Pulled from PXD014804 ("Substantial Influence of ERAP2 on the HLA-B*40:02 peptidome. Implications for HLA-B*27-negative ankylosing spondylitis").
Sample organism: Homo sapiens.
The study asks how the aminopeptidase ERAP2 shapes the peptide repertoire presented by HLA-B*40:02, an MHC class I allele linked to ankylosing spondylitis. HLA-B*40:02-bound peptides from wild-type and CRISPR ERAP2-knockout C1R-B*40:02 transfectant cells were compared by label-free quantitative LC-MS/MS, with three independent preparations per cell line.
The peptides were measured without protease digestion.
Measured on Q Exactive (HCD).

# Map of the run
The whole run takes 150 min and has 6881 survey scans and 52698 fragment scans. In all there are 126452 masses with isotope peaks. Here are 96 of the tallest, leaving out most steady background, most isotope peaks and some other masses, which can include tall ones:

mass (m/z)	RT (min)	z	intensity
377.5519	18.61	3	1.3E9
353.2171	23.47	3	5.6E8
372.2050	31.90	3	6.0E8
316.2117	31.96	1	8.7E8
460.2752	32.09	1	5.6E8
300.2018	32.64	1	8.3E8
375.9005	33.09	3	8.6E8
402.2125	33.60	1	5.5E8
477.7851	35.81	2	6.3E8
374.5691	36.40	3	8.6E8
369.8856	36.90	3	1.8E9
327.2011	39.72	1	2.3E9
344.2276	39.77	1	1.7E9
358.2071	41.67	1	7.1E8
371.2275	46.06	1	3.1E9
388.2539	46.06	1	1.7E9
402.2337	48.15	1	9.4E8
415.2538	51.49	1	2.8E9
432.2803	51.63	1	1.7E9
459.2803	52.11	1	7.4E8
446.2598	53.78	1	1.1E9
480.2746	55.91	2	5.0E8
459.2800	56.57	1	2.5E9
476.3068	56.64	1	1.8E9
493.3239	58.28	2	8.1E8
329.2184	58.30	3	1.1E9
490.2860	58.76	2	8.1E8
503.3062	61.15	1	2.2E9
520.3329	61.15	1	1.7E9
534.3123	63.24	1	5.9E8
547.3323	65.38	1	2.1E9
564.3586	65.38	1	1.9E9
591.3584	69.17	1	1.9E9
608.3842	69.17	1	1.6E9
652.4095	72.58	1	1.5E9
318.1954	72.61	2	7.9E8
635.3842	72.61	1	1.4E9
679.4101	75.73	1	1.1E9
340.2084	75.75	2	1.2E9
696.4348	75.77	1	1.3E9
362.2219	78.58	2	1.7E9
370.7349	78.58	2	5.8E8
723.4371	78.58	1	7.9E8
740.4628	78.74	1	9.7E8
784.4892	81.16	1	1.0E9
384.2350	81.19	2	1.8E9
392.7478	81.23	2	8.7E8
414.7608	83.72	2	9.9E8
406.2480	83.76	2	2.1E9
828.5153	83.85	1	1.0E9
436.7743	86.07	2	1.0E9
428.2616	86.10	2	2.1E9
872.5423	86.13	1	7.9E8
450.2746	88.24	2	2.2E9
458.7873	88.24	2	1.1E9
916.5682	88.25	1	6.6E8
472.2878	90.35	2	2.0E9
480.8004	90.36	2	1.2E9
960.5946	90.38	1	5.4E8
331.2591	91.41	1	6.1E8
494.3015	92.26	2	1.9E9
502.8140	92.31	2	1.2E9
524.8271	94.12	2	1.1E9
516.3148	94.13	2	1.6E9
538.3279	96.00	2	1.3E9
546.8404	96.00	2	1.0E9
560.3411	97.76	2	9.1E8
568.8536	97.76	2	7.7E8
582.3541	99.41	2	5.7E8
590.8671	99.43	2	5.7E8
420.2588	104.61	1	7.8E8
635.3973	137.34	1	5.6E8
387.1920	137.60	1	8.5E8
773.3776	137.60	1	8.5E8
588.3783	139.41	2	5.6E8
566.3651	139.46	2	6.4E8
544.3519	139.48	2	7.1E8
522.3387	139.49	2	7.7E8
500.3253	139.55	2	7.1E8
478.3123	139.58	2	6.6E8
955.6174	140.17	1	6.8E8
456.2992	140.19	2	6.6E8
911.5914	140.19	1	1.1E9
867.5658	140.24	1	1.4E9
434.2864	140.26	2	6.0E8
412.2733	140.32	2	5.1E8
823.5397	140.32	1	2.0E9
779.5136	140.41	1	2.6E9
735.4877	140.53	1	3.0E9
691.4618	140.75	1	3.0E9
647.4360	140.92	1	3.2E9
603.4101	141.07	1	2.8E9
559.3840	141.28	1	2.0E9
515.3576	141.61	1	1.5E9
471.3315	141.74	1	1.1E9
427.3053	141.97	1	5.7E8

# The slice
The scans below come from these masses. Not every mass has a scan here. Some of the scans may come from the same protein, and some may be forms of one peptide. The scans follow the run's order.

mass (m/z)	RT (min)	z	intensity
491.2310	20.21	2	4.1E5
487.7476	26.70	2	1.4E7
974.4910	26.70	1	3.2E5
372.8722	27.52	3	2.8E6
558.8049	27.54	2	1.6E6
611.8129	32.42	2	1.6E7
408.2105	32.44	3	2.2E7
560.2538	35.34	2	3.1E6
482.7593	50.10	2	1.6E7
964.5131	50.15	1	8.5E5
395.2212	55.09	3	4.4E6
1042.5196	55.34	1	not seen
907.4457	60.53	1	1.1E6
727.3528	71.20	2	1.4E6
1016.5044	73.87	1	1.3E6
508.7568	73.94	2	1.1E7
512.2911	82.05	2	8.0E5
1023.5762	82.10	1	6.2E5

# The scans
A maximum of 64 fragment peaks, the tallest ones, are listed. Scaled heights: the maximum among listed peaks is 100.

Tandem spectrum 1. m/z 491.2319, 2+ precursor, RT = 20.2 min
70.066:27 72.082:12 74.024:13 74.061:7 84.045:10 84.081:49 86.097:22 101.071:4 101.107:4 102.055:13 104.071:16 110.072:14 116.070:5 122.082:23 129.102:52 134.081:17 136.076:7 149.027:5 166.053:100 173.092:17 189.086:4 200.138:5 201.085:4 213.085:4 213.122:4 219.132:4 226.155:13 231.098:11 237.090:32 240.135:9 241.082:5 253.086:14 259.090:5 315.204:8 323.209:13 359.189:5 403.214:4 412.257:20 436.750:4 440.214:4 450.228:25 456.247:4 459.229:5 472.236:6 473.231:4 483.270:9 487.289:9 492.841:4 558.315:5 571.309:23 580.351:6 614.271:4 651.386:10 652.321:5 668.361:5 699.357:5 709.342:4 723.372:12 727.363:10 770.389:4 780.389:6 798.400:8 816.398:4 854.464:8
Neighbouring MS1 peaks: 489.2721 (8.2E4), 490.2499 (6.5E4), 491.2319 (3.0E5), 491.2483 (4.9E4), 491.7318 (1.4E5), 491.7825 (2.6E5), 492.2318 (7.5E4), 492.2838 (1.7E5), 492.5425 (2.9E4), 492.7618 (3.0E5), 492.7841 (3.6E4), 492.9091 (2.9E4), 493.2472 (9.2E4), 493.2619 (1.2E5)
Labelled peaks: [(166.053, "y1"), (84.081, "imm. K-NH3"), (237.090, "y2"), (86.097, "imm. L/I"), (173.092, "y2-CH4SO"), (102.055, "a1"), (723.372, "y7"), (231.098, "a2"), (727.363, "b7-H2O"), (84.045, "imm. E-H2O"), (798.400, "b8-H2O"), (241.082, "b2-H2O"), (459.229, "parent-CH4SO 2+"), (359.189, "internal SSLA"), (259.090, "b2"), (652.321, "y6"), (440.214, "b4-H2O"), (816.398, "b8"), (101.107, "imm. K"), (614.271, "b6-H2O")]
Plausible peptides:
1) EEAKSSLAM(ox) 99%

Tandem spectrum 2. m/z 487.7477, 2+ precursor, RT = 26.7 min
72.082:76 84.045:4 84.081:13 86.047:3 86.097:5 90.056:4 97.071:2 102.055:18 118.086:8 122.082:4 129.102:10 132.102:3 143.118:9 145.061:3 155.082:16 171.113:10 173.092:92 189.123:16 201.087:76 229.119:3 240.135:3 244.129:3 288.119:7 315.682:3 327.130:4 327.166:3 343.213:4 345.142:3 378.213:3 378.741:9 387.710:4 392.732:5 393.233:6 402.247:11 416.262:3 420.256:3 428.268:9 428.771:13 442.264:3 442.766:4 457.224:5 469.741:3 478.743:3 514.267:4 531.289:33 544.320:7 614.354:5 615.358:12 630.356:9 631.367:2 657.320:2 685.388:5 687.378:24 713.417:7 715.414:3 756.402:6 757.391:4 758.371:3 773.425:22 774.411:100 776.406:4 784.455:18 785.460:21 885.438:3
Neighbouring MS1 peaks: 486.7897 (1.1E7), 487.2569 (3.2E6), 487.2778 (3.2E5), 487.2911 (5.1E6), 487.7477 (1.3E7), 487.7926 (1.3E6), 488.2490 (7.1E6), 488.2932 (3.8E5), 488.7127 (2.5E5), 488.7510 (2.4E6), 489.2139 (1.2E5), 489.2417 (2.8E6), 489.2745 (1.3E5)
Labelled peaks: [(774.411, "y7"), (173.092, "a2"), (201.087, "b2"), (72.082, "imm. V"), (531.289, "y4"), (687.378, "y6"), (102.055, "imm. E"), (402.247, "y3"), (630.356, "y5"), (118.086, "y1"), (288.119, "b3"), (756.402, "y7-H2O"), (387.710, "y7 2+"), (84.045, "imm. E-H2O"), (327.130, "b4-H2O"), (757.391, "y7-NH3"), (514.267, "y4-NH3"), (478.743, "parent-H2O 2+"), (885.438, "y8-H2O"), (315.682, "y5 2+"), (229.119, "y2-NH3"), (145.061, "internal SG"), (345.142, "b4"), (244.129, "internal SGV")]
Plausible peptides:
1) AESGVERQV 99%

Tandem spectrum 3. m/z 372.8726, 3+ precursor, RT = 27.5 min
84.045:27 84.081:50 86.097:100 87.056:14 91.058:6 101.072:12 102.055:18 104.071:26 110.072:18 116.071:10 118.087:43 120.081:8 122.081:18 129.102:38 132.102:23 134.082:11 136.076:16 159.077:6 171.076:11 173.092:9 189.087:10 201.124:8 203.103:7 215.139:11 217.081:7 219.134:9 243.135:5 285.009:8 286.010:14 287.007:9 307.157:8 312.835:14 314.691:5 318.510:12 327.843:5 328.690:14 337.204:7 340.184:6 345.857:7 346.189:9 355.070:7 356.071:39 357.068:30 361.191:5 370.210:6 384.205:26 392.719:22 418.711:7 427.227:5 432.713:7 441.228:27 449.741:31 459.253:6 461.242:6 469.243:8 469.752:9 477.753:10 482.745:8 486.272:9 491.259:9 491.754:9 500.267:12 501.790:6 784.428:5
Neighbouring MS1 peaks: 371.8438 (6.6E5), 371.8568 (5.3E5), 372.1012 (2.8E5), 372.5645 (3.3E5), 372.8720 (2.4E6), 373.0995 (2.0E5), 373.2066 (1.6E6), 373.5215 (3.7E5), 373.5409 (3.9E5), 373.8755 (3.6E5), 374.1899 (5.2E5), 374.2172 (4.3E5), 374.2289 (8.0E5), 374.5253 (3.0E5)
Labelled peaks: [(86.097, "imm. L/I"), (84.081, "imm. K-NH3"), (118.087, "y1"), (449.741, "b7 2+"), (441.228, "b7-NH3 2+"), (84.045, "imm. E-H2O"), (384.205, "b6-NH3 2+"), (392.719, "b6 2+"), (102.055, "imm. E"), (87.056, "imm. N"), (328.690, "b5 2+"), (101.072, "imm. Q"), (500.267, "b8 2+"), (219.134, "y2"), (491.754, "b8-NH3 2+"), (491.259, "b8-H2O 2+"), (201.124, "y2-H2O"), (461.242, "y4"), (784.428, "b6")]
Plausible peptides:
1) KERELQNTV 99%

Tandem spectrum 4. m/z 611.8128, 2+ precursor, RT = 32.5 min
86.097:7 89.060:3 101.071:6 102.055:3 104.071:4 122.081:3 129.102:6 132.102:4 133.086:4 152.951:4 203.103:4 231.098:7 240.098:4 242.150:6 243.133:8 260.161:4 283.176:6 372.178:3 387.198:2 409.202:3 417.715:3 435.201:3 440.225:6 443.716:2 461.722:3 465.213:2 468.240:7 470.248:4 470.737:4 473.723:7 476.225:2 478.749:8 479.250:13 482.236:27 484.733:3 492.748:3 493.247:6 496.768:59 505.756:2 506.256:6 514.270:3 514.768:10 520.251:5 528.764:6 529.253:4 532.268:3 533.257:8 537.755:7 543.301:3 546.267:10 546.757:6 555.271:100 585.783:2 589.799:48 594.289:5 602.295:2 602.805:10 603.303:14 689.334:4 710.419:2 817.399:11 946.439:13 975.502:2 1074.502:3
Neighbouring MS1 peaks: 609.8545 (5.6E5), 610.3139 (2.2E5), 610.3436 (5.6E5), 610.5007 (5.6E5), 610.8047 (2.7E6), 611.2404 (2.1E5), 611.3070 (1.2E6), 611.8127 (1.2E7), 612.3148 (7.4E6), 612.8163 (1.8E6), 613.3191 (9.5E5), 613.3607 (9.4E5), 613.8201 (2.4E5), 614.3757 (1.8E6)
Labelled peaks: [(496.768, "y7 2+"), (482.236, "b7 2+"), (603.303, "parent-NH3 2+"), (946.439, "b7-NH3"), (817.399, "b6-NH3"), (546.267, "b8 2+"), (602.805, "parent-H2O 2+"), (243.133, "y2-NH3"), (537.755, "b8-NH3 2+"), (86.097, "imm. L/I"), (231.098, "b2"), (473.723, "b7-NH3 2+"), (101.071, "imm. Q"), (242.150, "y2-H2O"), (203.103, "a2"), (260.161, "y2"), (689.334, "b5-NH3"), (132.102, "y1"), (417.715, "b6 2+"), (102.055, "imm. E"), (409.202, "b6-NH3 2+"), (1074.502, "b8-NH3"), (372.178, "y3-NH3"), (543.301, "b4"), (975.502, "y7-NH3"), (387.198, "b3")]
Plausible peptides:
1) TERRYQEQL 99%

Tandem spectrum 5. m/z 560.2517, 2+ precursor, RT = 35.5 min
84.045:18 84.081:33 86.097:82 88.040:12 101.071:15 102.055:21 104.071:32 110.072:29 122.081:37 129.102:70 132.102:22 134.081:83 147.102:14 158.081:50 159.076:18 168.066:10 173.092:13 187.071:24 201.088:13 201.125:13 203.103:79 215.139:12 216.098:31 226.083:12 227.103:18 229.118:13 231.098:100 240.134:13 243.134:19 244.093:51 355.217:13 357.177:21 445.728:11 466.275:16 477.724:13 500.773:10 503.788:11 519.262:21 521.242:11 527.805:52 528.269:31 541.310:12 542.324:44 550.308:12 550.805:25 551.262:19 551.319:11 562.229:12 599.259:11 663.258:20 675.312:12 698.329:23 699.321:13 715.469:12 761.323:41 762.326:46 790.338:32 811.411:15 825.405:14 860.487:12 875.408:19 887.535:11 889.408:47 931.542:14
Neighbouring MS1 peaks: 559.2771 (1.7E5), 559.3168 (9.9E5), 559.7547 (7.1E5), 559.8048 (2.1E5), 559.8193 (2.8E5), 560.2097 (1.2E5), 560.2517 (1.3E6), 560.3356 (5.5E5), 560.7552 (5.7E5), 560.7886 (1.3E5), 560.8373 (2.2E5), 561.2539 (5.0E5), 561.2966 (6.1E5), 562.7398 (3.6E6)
Labelled peaks: [(231.098, "b2"), (86.097, "imm. L/I"), (203.103, "a2"), (889.408, "y8"), (790.338, "y7"), (110.072, "imm. H"), (102.055, "y1-H2O"), (84.045, "imm. E-H2O"), (825.405, "y8-CH4SO"), (173.092, "y2-H2O"), (562.229, "y5"), (88.040, "imm. D"), (675.312, "y6")]
Plausible peptides:
1) TEVDIM(ox)SHAT 90%

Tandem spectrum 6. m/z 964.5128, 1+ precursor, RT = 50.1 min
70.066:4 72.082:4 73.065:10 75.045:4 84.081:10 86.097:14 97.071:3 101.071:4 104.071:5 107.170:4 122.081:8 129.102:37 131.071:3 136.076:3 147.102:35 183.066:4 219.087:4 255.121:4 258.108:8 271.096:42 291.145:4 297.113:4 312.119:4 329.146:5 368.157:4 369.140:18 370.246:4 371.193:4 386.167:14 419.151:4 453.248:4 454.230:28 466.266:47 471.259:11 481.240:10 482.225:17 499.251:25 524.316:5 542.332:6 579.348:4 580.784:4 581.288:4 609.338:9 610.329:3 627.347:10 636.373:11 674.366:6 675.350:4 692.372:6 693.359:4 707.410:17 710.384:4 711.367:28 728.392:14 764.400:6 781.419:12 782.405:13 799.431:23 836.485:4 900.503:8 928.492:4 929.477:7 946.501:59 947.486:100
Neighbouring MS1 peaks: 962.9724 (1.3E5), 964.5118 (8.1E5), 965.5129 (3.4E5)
Labelled peaks: [(947.486, "parent-NH3"), (946.501, "parent-H2O"), (466.266, "y4"), (711.367, "b7-NH3"), (499.251, "b5"), (799.431, "b8"), (369.140, "b4-NH3"), (482.225, "b5-NH3"), (707.410, "y7"), (728.392, "b7"), (386.167, "b4"), (86.097, "imm. L/I"), (782.405, "b8-NH3"), (781.419, "b8-H2O"), (636.373, "y6"), (471.259, "a5"), (84.081, "imm. K-NH3"), (627.347, "b6"), (481.240, "b5-H2O"), (609.338, "b6-H2O"), (258.108, "b2"), (329.146, "b3"), (579.348, "y5"), (368.157, "b4-H2O"), (101.071, "a1"), (370.246, "internal AGIK"), (710.384, "b7-H2O"), (371.193, "internal EAGI")]
Plausible peptides:
1) QEAGIKTAF 99%

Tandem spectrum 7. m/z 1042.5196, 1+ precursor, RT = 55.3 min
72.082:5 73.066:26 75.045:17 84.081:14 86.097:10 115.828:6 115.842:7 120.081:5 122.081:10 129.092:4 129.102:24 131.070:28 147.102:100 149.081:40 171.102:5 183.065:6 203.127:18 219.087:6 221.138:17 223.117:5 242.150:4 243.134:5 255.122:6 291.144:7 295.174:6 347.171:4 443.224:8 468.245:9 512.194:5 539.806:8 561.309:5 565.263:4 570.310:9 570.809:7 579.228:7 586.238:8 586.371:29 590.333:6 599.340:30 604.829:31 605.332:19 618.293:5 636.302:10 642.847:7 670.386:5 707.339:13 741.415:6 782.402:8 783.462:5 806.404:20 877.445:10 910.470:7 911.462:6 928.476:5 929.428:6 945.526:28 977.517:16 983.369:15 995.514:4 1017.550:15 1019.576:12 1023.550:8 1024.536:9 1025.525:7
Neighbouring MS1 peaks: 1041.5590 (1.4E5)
Labelled peaks: [(806.404, "b8"), (84.081, "imm. K-NH3"), (707.339, "b7"), (877.445, "b9"), (636.302, "b6"), (72.082, "imm. V"), (618.293, "b6-H2O"), (120.081, "imm. F"), (565.263, "b5")]
Plausible peptides:
1) SEYGKAAVAF 90%

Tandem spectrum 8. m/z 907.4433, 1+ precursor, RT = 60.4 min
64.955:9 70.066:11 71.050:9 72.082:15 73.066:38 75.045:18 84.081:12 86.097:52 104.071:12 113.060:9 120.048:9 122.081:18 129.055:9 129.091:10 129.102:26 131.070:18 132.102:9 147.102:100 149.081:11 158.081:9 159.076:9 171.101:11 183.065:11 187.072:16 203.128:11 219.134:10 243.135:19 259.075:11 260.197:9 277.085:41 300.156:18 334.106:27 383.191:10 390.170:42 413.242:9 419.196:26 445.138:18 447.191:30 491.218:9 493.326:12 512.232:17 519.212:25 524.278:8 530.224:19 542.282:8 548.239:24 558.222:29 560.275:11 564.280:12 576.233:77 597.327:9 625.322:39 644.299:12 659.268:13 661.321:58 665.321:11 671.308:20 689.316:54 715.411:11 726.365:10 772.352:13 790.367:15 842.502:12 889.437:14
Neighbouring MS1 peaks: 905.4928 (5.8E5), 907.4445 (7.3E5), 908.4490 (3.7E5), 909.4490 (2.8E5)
Labelled peaks: [(576.233, "b5"), (661.321, "a6"), (689.316, "b6"), (86.097, "imm. L/I"), (390.170, "b3"), (625.322, "b6-CH4SO"), (447.191, "internal M(ox)EGI"), (558.222, "b5-H2O"), (334.106, "internal M(ox)EG"), (519.212, "b4"), (548.239, "a5"), (671.308, "b6-H2O"), (243.135, "b2"), (300.156, "internal EGI"), (512.232, "b5-CH4SO"), (72.082, "imm. V"), (790.367, "b7"), (889.437, "parent-H2O"), (772.352, "b7-H2O"), (665.321, "y6"), (726.365, "b7-CH4SO"), (219.134, "y2"), (491.218, "a4")]
Plausible peptides:
1) LEM(ox)EGITV 99%

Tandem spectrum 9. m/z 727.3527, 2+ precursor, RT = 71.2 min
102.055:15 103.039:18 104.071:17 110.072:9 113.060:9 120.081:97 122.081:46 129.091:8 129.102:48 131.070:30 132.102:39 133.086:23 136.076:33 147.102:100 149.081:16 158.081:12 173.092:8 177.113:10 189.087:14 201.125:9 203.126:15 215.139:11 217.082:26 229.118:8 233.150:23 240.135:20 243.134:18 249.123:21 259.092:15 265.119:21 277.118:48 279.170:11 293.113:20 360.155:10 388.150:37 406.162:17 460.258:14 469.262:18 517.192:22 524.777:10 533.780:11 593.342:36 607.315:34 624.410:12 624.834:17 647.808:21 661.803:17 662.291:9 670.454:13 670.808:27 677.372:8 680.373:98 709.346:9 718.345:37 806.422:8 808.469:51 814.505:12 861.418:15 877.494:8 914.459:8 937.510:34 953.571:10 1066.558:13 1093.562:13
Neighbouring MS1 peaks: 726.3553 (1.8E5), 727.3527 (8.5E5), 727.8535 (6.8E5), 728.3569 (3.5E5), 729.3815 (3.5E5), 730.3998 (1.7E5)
Labelled peaks: [(680.373, "y6"), (120.081, "imm. F"), (808.469, "y7"), (277.118, "internal EF"), (132.102, "y1"), (718.345, "parent-H2O 2+"), (388.150, "b3"), (593.342, "y5"), (607.315, "y10 2+"), (937.510, "y8"), (517.192, "b4"), (249.123, "internal TF"), (469.262, "y8 2+"), (661.803, "b11 2+"), (406.162, "internal EFE"), (259.092, "internal EE"), (102.055, "imm. E"), (460.258, "y8-H2O 2+"), (1066.558, "y9"), (533.780, "y9 2+"), (279.170, "y2"), (360.155, "a3"), (524.777, "y9-H2O 2+")]
Plausible peptides:
1) (pyro)-QEFEEKSGRTFL 99%

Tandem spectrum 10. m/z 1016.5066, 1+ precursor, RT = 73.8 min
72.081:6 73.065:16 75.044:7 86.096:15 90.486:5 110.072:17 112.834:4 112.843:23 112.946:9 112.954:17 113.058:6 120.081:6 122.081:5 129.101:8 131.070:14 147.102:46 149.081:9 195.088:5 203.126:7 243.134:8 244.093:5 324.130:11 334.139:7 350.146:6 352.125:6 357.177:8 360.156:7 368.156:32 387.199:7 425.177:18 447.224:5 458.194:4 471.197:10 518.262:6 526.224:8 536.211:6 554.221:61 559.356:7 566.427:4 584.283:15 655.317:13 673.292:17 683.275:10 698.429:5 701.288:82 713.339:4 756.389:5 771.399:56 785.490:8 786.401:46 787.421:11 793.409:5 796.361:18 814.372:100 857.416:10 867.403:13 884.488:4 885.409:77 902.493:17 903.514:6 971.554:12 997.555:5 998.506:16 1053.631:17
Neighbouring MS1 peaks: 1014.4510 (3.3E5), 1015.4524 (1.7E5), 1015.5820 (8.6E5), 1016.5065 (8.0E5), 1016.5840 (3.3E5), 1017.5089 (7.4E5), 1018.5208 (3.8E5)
Labelled peaks: [(814.372, "b7"), (701.288, "b6"), (885.409, "b8"), (554.221, "b5"), (368.156, "b3"), (425.177, "b4"), (796.361, "b7-H2O"), (673.292, "a6"), (110.072, "imm. H"), (86.096, "imm. L/I"), (867.403, "b8-H2O"), (324.130, "internal EHG"), (683.275, "b6-H2O"), (471.197, "internal HGEF"), (857.416, "a8"), (526.224, "a5"), (334.139, "internal GEF"), (536.211, "b5-H2O"), (120.081, "imm. F"), (447.224, "internal GEFL"), (195.088, "internal HG")]
Plausible peptides:
1) TEHGEFLAL 99%

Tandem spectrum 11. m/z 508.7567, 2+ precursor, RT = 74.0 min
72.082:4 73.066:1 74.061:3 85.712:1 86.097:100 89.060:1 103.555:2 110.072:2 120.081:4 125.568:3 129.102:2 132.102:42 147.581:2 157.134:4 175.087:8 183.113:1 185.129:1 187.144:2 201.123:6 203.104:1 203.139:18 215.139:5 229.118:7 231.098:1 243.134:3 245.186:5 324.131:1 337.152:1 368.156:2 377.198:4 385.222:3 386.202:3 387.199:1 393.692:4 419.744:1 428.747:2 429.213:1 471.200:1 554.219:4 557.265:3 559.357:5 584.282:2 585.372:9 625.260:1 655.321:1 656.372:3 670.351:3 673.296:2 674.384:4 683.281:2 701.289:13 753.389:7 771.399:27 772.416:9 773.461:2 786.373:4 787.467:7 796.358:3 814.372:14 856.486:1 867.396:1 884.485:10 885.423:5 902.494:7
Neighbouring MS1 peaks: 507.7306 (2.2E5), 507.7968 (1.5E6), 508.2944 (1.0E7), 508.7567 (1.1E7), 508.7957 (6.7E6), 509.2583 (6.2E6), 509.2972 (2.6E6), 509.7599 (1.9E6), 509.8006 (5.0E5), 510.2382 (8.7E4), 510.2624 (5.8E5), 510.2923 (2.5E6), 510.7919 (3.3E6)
Same neutral mass as scan 10, at another charge and at about the same time. Shared peaks include scan 10's b3, b5, b6 and b7.
Labelled peaks: [(86.097, "imm. L/I"), (132.102, "y1"), (203.139, "y2"), (814.372, "b7"), (701.289, "b6"), (554.219, "b5"), (120.081, "imm. F"), (786.373, "a7"), (74.061, "a1"), (796.358, "b7-H2O"), (673.296, "a6"), (368.156, "b3"), (683.281, "b6-H2O"), (110.072, "imm. H"), (203.104, "a2"), (185.129, "y2-H2O"), (867.396, "b8-H2O"), (471.200, "internal HGEF"), (231.098, "b2"), (324.131, "internal EHG")]
Plausible peptides:
1) TEHGEFLAL 99%

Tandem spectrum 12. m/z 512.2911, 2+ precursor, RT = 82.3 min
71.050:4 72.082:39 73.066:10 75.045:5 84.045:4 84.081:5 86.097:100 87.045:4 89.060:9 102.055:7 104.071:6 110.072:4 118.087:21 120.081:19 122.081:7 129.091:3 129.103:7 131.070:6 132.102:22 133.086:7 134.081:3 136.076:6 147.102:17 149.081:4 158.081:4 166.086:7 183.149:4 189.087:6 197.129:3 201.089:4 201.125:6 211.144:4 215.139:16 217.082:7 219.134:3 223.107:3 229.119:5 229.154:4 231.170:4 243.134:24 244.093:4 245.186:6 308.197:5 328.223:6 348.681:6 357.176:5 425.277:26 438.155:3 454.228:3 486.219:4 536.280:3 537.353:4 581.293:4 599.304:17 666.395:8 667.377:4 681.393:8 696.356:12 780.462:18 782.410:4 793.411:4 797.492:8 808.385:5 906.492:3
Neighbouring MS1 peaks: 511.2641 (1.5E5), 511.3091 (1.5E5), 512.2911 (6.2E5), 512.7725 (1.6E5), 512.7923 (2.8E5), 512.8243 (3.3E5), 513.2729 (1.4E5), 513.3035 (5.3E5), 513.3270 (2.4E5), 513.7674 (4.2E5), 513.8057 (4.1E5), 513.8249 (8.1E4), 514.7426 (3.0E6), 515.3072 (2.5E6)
Labelled peaks: [(86.097, "imm. L/I"), (72.082, "imm. V"), (425.277, "y4"), (243.134, "b2"), (118.087, "y1"), (599.304, "b5"), (215.139, "a2"), (696.356, "b6"), (102.055, "imm. E"), (328.223, "y3"), (308.197, "internal PPL"), (357.176, "internal ELN"), (231.170, "y2"), (84.045, "imm. E-H2O"), (211.144, "internal PL"), (486.219, "internal ELNE"), (183.149, "internal PL-CO"), (244.093, "internal NE"), (793.411, "b7"), (581.293, "b5-H2O"), (906.492, "b8"), (454.228, "internal LNEP")]
Plausible peptides:
1) IELNEPPLV 99%

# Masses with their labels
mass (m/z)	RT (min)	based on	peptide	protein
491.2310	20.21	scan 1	EEAKSSLAM(ox)	SMC4
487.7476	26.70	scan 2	AESGVERQV	PSMB6
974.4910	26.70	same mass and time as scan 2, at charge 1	AESGVERQV	PSMB6
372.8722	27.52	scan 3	KERELQNTV	SCAMP2
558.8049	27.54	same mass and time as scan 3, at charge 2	KERELQNTV	SCAMP2
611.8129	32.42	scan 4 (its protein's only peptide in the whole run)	TERRYQEQL	ARHGEF39 (rests on one peptide)
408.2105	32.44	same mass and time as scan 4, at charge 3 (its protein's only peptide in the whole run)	TERRYQEQL	ARHGEF39 (rests on one peptide)
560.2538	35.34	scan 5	TEVDIM(ox)SHAT	PAICS
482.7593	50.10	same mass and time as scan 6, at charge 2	QEAGIKTAF	PAICS
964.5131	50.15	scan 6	QEAGIKTAF	PAICS
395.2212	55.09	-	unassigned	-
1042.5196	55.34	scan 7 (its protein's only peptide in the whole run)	SEYGKAAVAF	NAPG (rests on one peptide)
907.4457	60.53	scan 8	LEM(ox)EGITV	DDX46
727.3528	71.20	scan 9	(pyro)-QEFEEKSGRTFL	SSU72
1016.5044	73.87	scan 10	TEHGEFLAL	HK2
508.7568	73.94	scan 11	TEHGEFLAL	HK2
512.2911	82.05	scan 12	IELNEPPLV	PSMB6
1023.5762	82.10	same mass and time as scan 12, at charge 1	IELNEPPLV	PSMB6

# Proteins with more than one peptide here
- Scans 2 and 12: 2 peptides of Proteasome subunit beta type-6 (PSMB6, P28072). These scans cover residues 102-110 and 214-222 of its 239 residues.
- Scans 5 and 6: 2 peptides of Bifunctional phosphoribosylaminoimidazole carboxylase/phosphoribosylaminoimidazole succinocarboxamide synthetase (PAICS, P22234). These scans cover residues 69-77 and 160-169 of its 425 residues.